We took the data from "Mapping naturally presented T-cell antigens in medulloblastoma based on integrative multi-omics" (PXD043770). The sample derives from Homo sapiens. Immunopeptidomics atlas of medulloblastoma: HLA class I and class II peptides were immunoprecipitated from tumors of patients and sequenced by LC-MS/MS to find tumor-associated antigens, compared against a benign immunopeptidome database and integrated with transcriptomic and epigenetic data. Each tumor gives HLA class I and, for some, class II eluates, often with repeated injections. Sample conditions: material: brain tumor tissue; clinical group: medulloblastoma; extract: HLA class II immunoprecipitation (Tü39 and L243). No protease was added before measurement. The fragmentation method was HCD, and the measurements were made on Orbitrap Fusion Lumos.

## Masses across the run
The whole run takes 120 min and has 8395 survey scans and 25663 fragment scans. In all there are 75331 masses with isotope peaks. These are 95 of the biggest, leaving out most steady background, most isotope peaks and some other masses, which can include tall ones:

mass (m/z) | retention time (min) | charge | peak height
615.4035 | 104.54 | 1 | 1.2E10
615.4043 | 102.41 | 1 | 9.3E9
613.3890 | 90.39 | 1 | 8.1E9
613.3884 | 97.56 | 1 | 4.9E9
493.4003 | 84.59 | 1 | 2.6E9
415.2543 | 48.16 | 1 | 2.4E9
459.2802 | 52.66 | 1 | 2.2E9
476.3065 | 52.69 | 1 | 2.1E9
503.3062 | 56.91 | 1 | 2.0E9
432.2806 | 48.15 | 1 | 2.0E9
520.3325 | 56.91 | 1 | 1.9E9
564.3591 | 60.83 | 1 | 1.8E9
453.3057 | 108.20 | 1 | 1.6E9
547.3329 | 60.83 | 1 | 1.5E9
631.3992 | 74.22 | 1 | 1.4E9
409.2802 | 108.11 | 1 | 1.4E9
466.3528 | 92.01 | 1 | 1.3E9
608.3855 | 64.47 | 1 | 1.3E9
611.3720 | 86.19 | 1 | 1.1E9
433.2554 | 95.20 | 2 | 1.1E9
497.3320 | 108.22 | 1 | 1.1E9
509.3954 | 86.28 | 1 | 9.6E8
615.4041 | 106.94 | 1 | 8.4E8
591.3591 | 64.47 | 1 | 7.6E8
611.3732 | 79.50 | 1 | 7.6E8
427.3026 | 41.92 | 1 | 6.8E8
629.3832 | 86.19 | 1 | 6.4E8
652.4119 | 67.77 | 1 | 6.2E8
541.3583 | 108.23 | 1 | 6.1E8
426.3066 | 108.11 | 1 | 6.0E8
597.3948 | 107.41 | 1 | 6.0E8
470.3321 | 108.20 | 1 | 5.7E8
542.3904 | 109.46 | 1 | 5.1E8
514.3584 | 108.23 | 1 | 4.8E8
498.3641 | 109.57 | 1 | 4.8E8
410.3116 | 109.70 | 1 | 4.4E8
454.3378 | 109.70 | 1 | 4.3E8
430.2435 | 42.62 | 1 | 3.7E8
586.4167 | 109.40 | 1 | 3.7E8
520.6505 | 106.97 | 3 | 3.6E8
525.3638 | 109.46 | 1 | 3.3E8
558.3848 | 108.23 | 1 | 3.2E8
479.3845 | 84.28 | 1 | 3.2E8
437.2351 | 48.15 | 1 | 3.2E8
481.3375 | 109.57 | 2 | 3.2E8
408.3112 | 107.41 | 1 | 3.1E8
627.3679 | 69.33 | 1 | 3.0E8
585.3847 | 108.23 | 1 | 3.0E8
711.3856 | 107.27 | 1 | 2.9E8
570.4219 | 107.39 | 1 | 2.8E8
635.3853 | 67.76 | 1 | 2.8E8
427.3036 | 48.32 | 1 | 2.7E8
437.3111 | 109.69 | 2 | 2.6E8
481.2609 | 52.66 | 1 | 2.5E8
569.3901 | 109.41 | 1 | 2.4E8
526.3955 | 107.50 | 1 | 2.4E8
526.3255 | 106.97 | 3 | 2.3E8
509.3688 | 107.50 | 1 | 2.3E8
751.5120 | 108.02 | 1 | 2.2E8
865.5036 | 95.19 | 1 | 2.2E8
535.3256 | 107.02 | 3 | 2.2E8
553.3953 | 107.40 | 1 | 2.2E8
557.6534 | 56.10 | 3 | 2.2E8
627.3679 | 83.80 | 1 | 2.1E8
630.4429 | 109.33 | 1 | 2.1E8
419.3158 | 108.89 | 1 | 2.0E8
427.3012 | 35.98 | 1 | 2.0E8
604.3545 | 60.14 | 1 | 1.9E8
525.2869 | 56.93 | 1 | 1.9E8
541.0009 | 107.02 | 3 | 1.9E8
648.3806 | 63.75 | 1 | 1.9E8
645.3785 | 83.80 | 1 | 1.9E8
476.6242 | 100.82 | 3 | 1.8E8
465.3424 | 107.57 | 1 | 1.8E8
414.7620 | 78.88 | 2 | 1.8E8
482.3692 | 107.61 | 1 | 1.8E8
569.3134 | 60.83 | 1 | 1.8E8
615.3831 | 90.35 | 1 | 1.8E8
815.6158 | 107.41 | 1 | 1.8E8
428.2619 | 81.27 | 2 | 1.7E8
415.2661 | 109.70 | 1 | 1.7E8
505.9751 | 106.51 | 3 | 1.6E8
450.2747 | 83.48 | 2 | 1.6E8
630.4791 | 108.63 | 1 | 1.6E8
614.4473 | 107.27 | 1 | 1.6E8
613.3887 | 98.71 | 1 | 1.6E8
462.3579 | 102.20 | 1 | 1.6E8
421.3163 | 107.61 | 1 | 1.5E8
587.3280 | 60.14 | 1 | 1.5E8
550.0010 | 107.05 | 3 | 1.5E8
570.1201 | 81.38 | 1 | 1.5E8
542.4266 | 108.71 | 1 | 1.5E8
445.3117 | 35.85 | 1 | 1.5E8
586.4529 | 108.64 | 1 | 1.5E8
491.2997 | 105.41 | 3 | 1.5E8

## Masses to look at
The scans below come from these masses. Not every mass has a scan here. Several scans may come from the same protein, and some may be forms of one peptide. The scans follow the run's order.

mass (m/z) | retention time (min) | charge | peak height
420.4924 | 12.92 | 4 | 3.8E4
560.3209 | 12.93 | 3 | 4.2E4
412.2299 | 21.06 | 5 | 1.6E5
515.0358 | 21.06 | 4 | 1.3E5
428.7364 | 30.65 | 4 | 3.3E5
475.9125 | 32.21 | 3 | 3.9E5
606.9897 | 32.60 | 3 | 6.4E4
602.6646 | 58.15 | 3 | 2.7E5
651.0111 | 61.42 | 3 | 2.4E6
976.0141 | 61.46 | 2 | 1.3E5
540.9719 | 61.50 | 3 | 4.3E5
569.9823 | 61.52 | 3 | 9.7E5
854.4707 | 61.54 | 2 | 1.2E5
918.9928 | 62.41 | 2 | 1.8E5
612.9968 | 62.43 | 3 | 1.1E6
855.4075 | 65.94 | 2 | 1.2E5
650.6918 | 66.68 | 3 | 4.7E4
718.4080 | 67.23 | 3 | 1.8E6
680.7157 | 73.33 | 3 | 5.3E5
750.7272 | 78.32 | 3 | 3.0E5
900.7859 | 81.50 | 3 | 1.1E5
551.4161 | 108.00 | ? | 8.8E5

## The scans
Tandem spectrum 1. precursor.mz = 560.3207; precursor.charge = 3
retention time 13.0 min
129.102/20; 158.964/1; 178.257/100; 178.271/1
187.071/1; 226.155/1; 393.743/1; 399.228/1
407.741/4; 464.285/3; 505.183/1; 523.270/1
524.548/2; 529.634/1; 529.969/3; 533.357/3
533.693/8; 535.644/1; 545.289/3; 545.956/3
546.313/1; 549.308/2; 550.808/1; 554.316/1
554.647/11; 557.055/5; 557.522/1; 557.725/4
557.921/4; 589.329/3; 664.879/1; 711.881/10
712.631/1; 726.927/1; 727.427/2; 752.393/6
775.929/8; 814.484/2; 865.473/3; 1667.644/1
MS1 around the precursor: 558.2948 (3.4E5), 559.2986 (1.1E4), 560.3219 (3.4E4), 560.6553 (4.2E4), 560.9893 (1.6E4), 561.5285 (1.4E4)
What each peak is: 589.329 y5, 752.393 y6, 865.473 y7, 711.881 y12(2+), 775.929 y13(2+), 129.102 b2(2+), 814.484 b7, 407.741 b7(2+), 464.285 b8(2+), 187.071 y2-18, 399.228 b7-17(2+), 554.316 prec-18(3+), 554.647 prec-17(3+)
Candidate peptides: {"KKSKENVLYKKQEG": 0.90}
Source protein: 26S proteasome regulatory subunit 4 (PSMC1, P62191)

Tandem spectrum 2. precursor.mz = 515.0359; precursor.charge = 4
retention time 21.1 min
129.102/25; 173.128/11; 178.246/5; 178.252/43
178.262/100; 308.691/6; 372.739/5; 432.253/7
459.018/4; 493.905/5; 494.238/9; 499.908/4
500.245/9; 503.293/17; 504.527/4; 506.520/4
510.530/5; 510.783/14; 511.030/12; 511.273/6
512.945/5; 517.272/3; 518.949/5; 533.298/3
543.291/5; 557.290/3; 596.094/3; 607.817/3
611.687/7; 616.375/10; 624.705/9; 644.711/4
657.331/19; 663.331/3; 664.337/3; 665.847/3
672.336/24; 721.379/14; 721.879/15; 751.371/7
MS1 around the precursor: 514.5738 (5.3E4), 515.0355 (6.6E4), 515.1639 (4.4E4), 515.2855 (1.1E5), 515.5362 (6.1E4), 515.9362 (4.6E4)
What each peak is: 432.253 y3, 503.293 y4, 616.375 y5, 308.691 y5(2+), 372.739 y6(2+), 557.290 b9(2+), 657.331 b11(2+), 721.379 b12(2+), 518.949 b13(3+), 510.530 prec-18(4+), 510.783 prec-17(4+), 511.030 prec-17(4+) iso1, 721.879 b12(2+) iso1
Candidate peptides: {"QERKRAQSEAEKLAKER": 0.90}
Source protein: Moesin (MSN, P26038)

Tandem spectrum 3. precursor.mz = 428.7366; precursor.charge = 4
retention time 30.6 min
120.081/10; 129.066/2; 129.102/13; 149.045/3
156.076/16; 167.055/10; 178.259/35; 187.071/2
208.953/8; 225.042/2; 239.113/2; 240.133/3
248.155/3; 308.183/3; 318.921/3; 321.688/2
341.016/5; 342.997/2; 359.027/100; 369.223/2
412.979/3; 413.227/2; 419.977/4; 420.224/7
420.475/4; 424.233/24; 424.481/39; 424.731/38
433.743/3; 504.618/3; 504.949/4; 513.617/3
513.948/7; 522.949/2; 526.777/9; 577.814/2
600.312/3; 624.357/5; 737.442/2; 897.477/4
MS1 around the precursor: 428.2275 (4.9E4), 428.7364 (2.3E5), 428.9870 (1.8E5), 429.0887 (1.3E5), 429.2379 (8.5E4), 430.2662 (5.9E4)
What each peak is: 156.076 y1, 624.357 y5, 737.442 y6, 369.223 y6(2+), 433.743 y7(2+), 526.777 y9(2+), 600.312 y10(2+), 239.113 b2-18, 248.155 b4-18(2+), 321.688 b5-18(2+), 424.233 prec-18(4+), 424.481 prec-17(4+), 120.081 F immonium, 424.731 prec-17(4+) iso1
Candidate peptides: {"QQKKFGEEIARLQH": 0.90}
Source protein: Programmed cell death 6-interacting protein (PDCD6IP, Q8WUM4)

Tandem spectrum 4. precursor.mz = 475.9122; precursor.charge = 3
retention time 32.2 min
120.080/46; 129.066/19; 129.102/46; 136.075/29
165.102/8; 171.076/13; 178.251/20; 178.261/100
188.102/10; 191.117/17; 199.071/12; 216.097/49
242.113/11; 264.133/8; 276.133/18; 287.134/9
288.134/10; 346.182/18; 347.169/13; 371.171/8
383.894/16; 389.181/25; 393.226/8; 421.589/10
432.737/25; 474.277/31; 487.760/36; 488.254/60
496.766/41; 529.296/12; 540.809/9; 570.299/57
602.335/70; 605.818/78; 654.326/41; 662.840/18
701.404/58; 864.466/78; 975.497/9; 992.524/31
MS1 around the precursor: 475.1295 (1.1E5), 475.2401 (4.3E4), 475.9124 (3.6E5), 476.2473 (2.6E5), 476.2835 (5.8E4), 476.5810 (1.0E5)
What each peak is: 346.182 y3, 474.277 y4, 602.335 y5, 701.404 y6, 864.466 y7, 432.737 y7(2+), 992.524 y8, 496.766 y8(2+), 570.299 y9(2+), 605.818 y10(2+), 662.840 y11(2+), 216.097 b2, 287.134 b3, 975.497 y8-17, 488.254 y8-17(2+), 654.326 y11-17(2+), 199.071 b2-17, 188.102 a2, 276.133 int FQ, 347.169 int AFQ, 120.080 F immonium, 136.075 Y immonium
Candidate peptides: {"TNAFQYVQKNRG": 0.99}
Source protein: Cathepsin K (CTSK, P43235)

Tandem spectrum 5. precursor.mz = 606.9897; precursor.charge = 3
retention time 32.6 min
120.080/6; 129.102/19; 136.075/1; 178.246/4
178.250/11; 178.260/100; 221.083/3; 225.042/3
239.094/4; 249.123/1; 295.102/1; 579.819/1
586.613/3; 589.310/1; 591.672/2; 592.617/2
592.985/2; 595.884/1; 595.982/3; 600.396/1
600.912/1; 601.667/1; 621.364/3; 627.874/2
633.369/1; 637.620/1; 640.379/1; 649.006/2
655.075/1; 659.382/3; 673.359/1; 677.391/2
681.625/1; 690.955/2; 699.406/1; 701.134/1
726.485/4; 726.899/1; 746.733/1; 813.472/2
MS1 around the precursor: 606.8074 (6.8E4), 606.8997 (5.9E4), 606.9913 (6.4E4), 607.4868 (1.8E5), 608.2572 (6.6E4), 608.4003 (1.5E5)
What each peak is: nothing assigned
Candidate peptides: unassigned

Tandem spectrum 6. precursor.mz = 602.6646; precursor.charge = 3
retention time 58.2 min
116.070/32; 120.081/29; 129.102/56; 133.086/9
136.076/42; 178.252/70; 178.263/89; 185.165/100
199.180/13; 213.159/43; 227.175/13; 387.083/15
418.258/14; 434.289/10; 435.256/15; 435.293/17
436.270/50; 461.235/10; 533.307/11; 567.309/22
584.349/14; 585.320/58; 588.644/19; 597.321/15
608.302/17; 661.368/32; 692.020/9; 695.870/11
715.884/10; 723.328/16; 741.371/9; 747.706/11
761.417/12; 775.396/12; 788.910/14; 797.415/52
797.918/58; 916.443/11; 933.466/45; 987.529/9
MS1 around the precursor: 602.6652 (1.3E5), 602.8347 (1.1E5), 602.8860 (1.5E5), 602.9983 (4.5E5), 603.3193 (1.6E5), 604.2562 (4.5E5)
What each peak is: 461.235 y4, 608.302 y5, 723.328 y6, 933.466 y8, 715.884 y13(2+), 797.415 y14(2+), 213.159 b2, 916.443 y8-17, 788.910 y14-17(2+), 185.165 a2, 120.081 F immonium, 136.076 Y immonium, 797.918 y14(2+) iso1
Candidate peptides: {"LVYGAKLQPLDFKENA": 0.90}
Source protein: Antithrombin-III (SERPINC1, P01008)

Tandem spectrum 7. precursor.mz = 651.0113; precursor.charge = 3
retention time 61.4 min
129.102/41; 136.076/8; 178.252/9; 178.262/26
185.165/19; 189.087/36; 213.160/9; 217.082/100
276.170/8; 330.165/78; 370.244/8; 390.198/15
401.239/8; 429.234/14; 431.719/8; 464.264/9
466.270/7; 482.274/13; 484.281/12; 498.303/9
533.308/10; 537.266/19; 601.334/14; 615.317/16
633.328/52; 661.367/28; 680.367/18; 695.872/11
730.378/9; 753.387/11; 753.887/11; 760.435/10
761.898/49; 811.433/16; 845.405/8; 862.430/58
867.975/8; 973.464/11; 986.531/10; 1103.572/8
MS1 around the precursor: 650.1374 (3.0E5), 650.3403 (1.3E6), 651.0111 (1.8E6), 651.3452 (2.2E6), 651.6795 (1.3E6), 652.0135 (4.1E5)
What each peak is: 390.198 y3, 537.266 y4, 862.430 y7, 431.719 y7(2+), 1103.572 y9, 680.367 y12(2+), 761.898 y13(2+), 811.433 y14(2+), 867.975 y15(2+), 217.082 b2, 330.165 b3, 429.234 b4, 845.405 y7-17, 973.464 y8-17, 753.387 y13-17(2+), 189.087 a2, 401.239 a4, 185.165 int LV-28, 213.160 int LV, 276.170 int FK, 370.244 int KLQ, 601.334 int PLDFK, 730.378 int PLDFKE, 136.076 Y immonium, 753.887 y13-17(2+) iso1
Candidate peptides: {"SELVYGAKLQPLDFKEN": 0.99}
Source protein: Antithrombin-III (SERPINC1, P01008)

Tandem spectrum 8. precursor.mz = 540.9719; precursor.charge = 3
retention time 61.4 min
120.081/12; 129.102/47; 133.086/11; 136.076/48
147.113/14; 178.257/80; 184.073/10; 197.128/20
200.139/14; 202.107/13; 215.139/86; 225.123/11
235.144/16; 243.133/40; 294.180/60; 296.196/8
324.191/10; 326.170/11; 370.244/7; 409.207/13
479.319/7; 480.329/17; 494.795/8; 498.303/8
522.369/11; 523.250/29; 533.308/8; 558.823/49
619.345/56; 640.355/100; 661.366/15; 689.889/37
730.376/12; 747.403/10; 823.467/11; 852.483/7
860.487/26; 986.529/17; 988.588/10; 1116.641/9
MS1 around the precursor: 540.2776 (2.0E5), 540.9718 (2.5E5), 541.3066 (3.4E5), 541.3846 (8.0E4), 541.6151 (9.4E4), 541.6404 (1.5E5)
What each peak is: 147.113 y1, 294.180 y2, 409.207 y3, 619.345 y5, 747.403 y6, 860.487 y7, 988.588 y8, 494.795 y8(2+), 1116.641 y10, 558.823 y10(2+), 640.355 y11(2+), 689.889 y12(2+), 243.133 b2, 129.102 y1-18, 730.376 y6-17, 225.123 b2-18, 324.191 b3-18, 215.139 a2, 200.139 int AK, 326.170 int PLD, 370.244 int KLQ, 120.081 F immonium, 136.076 Y immonium
Candidate peptides: {"ELVYGAKLQPLDFK": 0.99}
Source protein: Antithrombin-III (SERPINC1, P01008)

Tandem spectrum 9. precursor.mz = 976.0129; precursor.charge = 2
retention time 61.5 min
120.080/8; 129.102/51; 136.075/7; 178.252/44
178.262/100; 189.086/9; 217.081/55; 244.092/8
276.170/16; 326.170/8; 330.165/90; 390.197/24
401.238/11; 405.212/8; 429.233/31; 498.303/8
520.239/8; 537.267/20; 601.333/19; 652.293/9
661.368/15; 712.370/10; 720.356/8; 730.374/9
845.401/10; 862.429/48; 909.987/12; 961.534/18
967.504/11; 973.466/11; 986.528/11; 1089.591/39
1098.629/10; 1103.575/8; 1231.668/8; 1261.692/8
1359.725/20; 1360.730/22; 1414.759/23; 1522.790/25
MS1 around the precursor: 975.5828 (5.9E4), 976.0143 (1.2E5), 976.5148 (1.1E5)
The same neutral mass as scan 7, at another charge and at about the same time. The peaks in common include scan 7's b2, b3, b4, y3, y4, y7 and y9.
What each peak is: 390.197 y3, 537.267 y4, 652.293 y5, 862.429 y7, 1103.575 y9, 1231.668 y10, 1359.725 y12, 1522.790 y13, 217.081 b2, 330.165 b3, 429.233 b4, 720.356 b7, 961.534 b9, 1089.591 b10, 1414.759 b13, 909.987 b16(2+), 244.092 y2-18, 520.239 y4-17, 845.401 y7-17, 973.466 y8-17, 189.086 a2, 401.238 a4, 967.504 prec-17(2+), 276.170 int FK, 326.170 int PLD, 405.212 int FKE, 601.333 int PLDFK, 730.374 int PLDFKE, 120.080 F immonium, 136.075 Y immonium, 1360.730 y12 iso1
Candidate peptides: {"SELVYGAKLQPLDFKEN": 0.99}
Source protein: Antithrombin-III (SERPINC1, P01008)

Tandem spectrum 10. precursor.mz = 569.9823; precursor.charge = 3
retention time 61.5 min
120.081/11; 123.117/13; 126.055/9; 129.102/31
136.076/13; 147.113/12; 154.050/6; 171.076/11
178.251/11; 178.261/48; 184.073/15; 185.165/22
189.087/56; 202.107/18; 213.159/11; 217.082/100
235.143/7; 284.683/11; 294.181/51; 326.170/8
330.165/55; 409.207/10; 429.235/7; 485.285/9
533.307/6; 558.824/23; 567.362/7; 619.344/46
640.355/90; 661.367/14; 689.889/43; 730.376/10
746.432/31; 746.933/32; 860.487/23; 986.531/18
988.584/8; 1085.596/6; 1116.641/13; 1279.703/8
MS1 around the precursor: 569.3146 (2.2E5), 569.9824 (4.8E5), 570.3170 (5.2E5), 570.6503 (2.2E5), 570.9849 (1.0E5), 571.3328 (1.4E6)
Against scan 8, this peptide measures about 87.03 Da heavier. Shared peaks include that scan's y3, y5, y7, y8, y10, y10(2+), y11(2+) and y12(2+). Moved by the same mass: that scan's b2 to 330.165 (b3 here).
What each peak is: 147.113 y1, 294.181 y2, 409.207 y3, 619.344 y5, 860.487 y7, 988.584 y8, 1116.641 y10, 558.824 y10(2+), 1279.703 y11, 640.355 y11(2+), 689.889 y12(2+), 746.432 y13(2+), 217.082 b2, 330.165 b3, 429.235 b4, 129.102 y1-18, 730.376 y6-17, 189.087 a2, 185.165 int LV-28, 213.159 int LV, 326.170 int PLD, 120.081 F immonium, 136.076 Y immonium, 746.933 y13(2+) iso1
Candidate peptides: {"SELVYGAKLQPLDFK": 0.99}
Source protein: Antithrombin-III (SERPINC1, P01008)

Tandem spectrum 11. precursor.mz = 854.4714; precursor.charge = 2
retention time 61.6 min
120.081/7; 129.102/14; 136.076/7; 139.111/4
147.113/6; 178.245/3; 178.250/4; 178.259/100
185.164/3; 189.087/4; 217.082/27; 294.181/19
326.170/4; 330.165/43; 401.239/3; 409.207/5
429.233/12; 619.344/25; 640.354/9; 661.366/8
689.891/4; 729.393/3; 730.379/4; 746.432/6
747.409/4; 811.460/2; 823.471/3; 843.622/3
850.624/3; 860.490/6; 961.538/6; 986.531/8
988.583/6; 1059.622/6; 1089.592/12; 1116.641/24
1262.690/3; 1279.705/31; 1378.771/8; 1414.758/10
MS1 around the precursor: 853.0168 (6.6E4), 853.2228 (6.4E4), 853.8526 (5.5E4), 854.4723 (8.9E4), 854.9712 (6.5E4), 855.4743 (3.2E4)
Same neutral mass as scan 10, in a different charge state and at about the same time. Recurring here: scan 10's y5, y7, y8, y10, y11, y11(2+), y12(2+) and y13(2+).
What each peak is: 147.113 y1, 294.181 y2, 409.207 y3, 619.344 y5, 747.409 y6, 860.490 y7, 988.583 y8, 1059.622 y9, 1116.641 y10, 1279.705 y11, 640.354 y11(2+), 1378.771 y12, 689.891 y12(2+), 746.432 y13(2+), 217.082 b2, 330.165 b3, 429.233 b4, 961.538 b9, 1089.592 b10, 1414.758 b13, 129.102 y1-18, 729.393 y6-18, 730.379 y6-17, 189.087 a2, 401.239 a4, 326.170 int PLD, 120.081 F immonium, 136.076 Y immonium
Candidate peptides: {"SELVYGAKLQPLDFK": 0.99}
Source protein: Antithrombin-III (SERPINC1, P01008)

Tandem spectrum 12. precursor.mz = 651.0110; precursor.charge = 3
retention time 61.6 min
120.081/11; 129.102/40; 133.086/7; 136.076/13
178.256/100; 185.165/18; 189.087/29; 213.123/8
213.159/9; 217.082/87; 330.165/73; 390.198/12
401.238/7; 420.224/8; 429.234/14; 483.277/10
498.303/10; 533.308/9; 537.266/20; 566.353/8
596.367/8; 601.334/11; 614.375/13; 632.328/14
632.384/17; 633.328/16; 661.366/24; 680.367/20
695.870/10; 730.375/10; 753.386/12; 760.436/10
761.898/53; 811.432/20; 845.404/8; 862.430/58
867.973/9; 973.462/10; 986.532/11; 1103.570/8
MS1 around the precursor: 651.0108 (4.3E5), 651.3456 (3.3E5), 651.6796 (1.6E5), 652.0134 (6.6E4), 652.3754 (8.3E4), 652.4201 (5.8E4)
Same neutral mass as scan 9, at another charge and at about the same time. Shared peaks include scan 9's b2, b3, b4, y3, y4, y7 and y9.
What each peak is: 390.198 y3, 537.266 y4, 862.430 y7, 1103.570 y9, 680.367 y12(2+), 761.898 y13(2+), 811.432 y14(2+), 867.973 y15(2+), 217.082 b2, 330.165 b3, 429.234 b4, 845.404 y7-17, 973.462 y8-17, 753.386 y13-17(2+), 189.087 a2, 401.238 a4, 185.165 int LV-28, 213.159 int LV, 420.224 int YGAK, 601.334 int PLDFK, 730.375 int PLDFKE, 120.081 F immonium, 136.076 Y immonium
Candidate peptides: {"SELVYGAKLQPLDFKEN": 0.99}
Source protein: Antithrombin-III (SERPINC1, P01008)

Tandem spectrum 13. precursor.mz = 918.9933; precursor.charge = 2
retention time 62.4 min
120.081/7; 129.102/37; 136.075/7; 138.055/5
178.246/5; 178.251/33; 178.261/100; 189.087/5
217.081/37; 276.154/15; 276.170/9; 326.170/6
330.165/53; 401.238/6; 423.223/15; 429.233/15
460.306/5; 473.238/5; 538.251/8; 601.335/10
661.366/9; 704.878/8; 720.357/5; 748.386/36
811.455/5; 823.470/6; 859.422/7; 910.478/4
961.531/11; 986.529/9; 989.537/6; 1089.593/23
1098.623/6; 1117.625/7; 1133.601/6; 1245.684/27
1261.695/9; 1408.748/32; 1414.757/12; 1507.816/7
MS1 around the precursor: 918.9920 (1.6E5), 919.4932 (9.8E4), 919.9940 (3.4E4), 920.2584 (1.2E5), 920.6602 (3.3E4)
Against scan 12, the neutral mass is about 114.04 Da lighter. Shared peaks include scan 12's b2, b3 and b4. Moved by the same mass, divided by the ion's charge: that scan's y3 to 276.154 (y2 here), y4 to 423.223 (y3 here), y7 to 748.386 (y6 here), y9 to 989.537 (y8 here), y13(2+) to 704.878 (y12(2+) here).
What each peak is: 276.154 y2, 423.223 y3, 538.251 y4, 748.386 y6, 989.537 y8, 1117.625 y9, 1245.684 y11, 1408.748 y12, 704.878 y12(2+), 1507.816 y13, 217.081 b2, 330.165 b3, 429.233 b4, 720.357 b7, 961.531 b9, 1089.593 b10, 1414.757 b13, 859.422 y7-17, 189.087 a2, 401.238 a4, 910.478 prec-17(2+), 276.170 int FK, 326.170 int PLD, 473.238 int PLDF, 601.335 int PLDFK, 120.081 F immonium, 136.075 Y immonium
Candidate peptides: {"SELVYGAKLQPLDFKE": 0.99}
Source protein: Antithrombin-III (SERPINC1, P01008)

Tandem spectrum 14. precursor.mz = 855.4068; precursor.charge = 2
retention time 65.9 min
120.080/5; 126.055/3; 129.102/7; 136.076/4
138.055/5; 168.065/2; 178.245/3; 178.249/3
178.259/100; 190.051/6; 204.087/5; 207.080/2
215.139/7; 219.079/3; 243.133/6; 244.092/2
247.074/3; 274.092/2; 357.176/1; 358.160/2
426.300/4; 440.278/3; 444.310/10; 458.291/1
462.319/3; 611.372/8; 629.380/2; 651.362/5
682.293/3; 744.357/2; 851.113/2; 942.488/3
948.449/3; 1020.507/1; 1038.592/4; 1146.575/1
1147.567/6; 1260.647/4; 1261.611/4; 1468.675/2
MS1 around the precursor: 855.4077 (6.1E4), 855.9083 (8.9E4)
What each peak is: 207.080 y2, 948.449 y8, 243.133 b2, 358.160 b3, 1147.567 b10, 1260.647 b11, 744.357 b7-18, 215.139 a2, 120.080 F immonium
Candidate peptides: {"IEDGFSLKEQLQDMG": 0.90}
Source protein: Antithrombin-III (SERPINC1, P01008)

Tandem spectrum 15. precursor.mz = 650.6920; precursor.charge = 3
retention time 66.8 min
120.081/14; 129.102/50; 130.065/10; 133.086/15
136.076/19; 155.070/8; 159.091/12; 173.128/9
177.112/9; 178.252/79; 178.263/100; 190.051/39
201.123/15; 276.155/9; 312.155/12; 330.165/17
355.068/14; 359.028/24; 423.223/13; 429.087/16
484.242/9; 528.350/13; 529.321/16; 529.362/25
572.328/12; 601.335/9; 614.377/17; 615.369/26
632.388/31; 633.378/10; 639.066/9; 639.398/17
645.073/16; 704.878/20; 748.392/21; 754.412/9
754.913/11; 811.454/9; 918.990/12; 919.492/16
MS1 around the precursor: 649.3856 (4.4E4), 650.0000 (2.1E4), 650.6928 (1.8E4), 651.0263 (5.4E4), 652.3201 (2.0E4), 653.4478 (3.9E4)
Relative to scan 13, this peptide measures about 113.08 Da heavier. Recurring here: that scan's y2, y3, y6 and y12(2+). Moved by the same mass: scan 13's b2 to 330.165 (b3 here).
What each peak is: 276.155 y2, 423.223 y3, 748.392 y6, 704.878 y12(2+), 754.412 y13(2+), 918.990 y16(2+), 201.123 b2, 330.165 b3, 312.155 b3-18, 173.128 a2, 601.335 int PLDFK, 120.081 F immonium, 136.076 Y immonium, 754.913 y13(2+) iso1, 919.492 y16(2+) iso1
Candidate peptides: {"ISELVYGAKLQPLDFKE": 0.99}
Source protein: Antithrombin-III (SERPINC1, P01008)

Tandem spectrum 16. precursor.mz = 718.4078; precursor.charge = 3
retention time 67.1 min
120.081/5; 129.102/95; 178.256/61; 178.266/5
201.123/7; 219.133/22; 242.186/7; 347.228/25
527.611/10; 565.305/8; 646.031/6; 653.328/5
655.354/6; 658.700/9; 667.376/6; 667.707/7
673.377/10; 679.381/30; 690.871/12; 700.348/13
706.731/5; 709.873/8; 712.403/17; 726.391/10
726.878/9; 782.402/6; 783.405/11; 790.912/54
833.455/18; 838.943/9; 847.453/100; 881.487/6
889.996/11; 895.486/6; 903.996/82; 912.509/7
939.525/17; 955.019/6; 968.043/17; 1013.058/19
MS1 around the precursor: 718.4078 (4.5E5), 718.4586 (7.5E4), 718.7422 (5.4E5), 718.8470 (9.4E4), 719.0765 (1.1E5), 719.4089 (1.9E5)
What each peak is: 219.133 y2, 347.228 y3, 939.525 y17(2+), 1013.058 y18(2+), 655.354 b11(2+), 690.871 b12(2+), 726.391 b13(2+), 790.912 b14(2+), 847.453 b15(2+), 903.996 b16(2+), 968.043 b17(2+), 201.123 y2-18, 782.402 b14-17(2+), 838.943 b15-17(2+), 895.486 b16-17(2+), 712.403 prec-18(3+), 242.186 int IK, 120.081 F immonium
Candidate peptides: {"KFGEEIARLQHAAELIKTV": 0.99}
Source protein: Programmed cell death 6-interacting protein (PDCD6IP, Q8WUM4)

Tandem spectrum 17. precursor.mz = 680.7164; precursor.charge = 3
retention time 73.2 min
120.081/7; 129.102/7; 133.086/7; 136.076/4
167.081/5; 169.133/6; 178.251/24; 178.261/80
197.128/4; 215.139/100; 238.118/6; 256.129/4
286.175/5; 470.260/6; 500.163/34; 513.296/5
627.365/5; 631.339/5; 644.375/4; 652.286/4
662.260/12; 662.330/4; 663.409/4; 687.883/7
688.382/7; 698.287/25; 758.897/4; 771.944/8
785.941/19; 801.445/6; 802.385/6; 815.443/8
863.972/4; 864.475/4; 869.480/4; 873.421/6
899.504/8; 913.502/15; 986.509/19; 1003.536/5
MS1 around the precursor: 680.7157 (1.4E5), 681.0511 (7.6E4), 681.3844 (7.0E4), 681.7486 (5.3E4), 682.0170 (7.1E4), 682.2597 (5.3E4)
What each peak is: 215.139 y2, 286.175 y3, 470.260 y5, 802.385 b6, 873.421 b7, 986.509 b8, 631.339 b10(2+), 687.883 b11(2+), 785.941 b13(2+), 913.502 b16(2+), 197.128 y2-18, 238.118 int PSA-18, 256.129 int PSA, 120.081 F immonium, 688.382 b11(2+) iso1
Candidate peptides: {"ERQM[Oxidation]LQALKFLPVPSAPV": 0.90}
Source protein: Fibronectin type III and SPRY domain-containing protein 1 (FSD1, Q9BTV5)

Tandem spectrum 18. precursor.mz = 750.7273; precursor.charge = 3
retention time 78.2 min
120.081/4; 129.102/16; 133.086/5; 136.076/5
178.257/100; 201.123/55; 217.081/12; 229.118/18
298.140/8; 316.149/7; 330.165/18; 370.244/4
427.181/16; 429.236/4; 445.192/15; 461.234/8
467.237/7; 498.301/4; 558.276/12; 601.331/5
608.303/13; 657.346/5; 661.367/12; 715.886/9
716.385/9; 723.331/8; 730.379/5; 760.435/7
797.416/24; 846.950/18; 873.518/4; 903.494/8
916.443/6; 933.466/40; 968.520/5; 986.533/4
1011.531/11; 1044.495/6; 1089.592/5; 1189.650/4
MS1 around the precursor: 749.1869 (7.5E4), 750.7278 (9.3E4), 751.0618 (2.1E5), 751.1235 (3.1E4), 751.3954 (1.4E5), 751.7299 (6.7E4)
Against scan 6, this peptide measures about 444.19 Da heavier. Recurring here: scan 6's y4, y5, y6, y8, y13(2+) and y14(2+). Shifted by that mass: scan 6's b2 to 657.346 (b6 here).
What each peak is: 461.234 y4, 608.303 y5, 723.331 y6, 933.466 y8, 467.237 y8(2+), 715.886 y13(2+), 797.416 y14(2+), 846.950 y15(2+), 903.494 y16(2+), 1011.531 y18(2+), 229.118 b2, 316.149 b3, 445.192 b4, 558.276 b5, 657.346 b6, 1189.650 b11, 916.443 y8-17, 1044.495 y9-17, 298.140 b3-18, 427.181 b4-18, 201.123 a2, 217.081 int SE, 330.165 int ISE, 370.244 int KLQ, 429.236 int SELV, 601.331 int PLDFK, 730.379 int PLDFKE, 120.081 F immonium, 136.076 Y immonium, 716.385 y13(2+) iso1
Candidate peptides: {"DISELVYGAKLQPLDFKENA": 0.99}
Source protein: Antithrombin-III (SERPINC1, P01008)

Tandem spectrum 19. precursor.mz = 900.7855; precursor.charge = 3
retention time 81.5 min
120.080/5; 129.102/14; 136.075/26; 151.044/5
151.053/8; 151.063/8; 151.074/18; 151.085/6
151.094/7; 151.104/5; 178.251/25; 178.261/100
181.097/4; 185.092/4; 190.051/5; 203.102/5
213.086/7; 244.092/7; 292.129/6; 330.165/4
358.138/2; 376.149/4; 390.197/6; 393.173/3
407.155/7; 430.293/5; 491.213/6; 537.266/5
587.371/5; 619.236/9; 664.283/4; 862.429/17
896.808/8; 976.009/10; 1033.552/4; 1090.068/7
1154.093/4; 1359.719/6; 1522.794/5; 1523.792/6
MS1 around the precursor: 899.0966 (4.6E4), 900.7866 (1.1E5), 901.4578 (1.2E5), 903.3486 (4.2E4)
Relative to scan 7, this peptide measures about 749.32 Da heavier. Shared peaks include scan 7's y3, y4 and y7.
What each peak is: 390.197 y3, 537.266 y4, 862.429 y7, 1359.719 y12, 1522.794 y13, 976.009 y17(2+), 1090.068 y19(2+), 1154.093 y20(2+), 244.092 y2-18, 213.086 b2-18, 376.149 b3-18, 619.236 b5-18, 203.102 a2, 292.129 int YGA, 330.165 int ISE, 393.173 int TYQ, 407.155 int YQD, 120.080 F immonium, 136.075 Y immonium, 1523.792 y13 iso1
Candidate peptides: {"ETYQDISELVYGAKLQPLDFKEN": 0.90}
Source protein: Antithrombin-III (SERPINC1, P01008)

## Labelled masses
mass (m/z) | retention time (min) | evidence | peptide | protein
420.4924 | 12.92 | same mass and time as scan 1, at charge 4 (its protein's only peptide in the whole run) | KKSKENVLYKKQEG | PSMC1 (rests on one peptide)
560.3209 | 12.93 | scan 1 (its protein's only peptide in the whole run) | KKSKENVLYKKQEG | PSMC1 (rests on one peptide)
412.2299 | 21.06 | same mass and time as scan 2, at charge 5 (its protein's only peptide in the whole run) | QERKRAQSEAEKLAKER | MSN (rests on one peptide)
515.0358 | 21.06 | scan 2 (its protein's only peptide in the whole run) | QERKRAQSEAEKLAKER | MSN (rests on one peptide)
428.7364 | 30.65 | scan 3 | QQKKFGEEIARLQH | PDCD6IP
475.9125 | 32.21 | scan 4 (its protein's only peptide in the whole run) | TNAFQYVQKNRG | CTSK (rests on one peptide)
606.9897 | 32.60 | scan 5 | unlabelled | -
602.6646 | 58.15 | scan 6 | LVYGAKLQPLDFKENA | SERPINC1
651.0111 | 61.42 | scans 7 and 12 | SELVYGAKLQPLDFKEN | SERPINC1
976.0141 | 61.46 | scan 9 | SELVYGAKLQPLDFKEN | SERPINC1
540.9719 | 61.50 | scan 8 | ELVYGAKLQPLDFK | SERPINC1
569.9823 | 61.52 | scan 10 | SELVYGAKLQPLDFK | SERPINC1
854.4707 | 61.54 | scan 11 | SELVYGAKLQPLDFK | SERPINC1
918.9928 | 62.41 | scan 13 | SELVYGAKLQPLDFKE | SERPINC1
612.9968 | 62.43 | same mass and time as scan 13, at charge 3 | SELVYGAKLQPLDFKE | SERPINC1
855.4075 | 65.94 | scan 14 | IEDGFSLKEQLQDMG | SERPINC1
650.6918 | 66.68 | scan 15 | ISELVYGAKLQPLDFKE | SERPINC1
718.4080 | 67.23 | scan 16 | KFGEEIARLQHAAELIKTV | PDCD6IP
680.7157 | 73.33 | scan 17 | ERQM[Oxidation]LQALKFLPVPSAPV | FSD1
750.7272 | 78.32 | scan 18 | DISELVYGAKLQPLDFKENA | SERPINC1
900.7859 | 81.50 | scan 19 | ETYQDISELVYGAKLQPLDFKEN | SERPINC1
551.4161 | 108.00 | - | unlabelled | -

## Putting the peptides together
- Scans 3 and 16: 2 peptides of Programmed cell death 6-interacting protein (PDCD6IP, Q8WUM4). These scans cover residues 266-287 of its 868 residues.
- Scans 6, 7, 8, 9, 10, 11, 12, 13, 14, 15, 18 and 19: 9 peptides of Antithrombin-III (SERPINC1, P01008). These scans cover residues 188-211 and 357-371 of its 464 residues.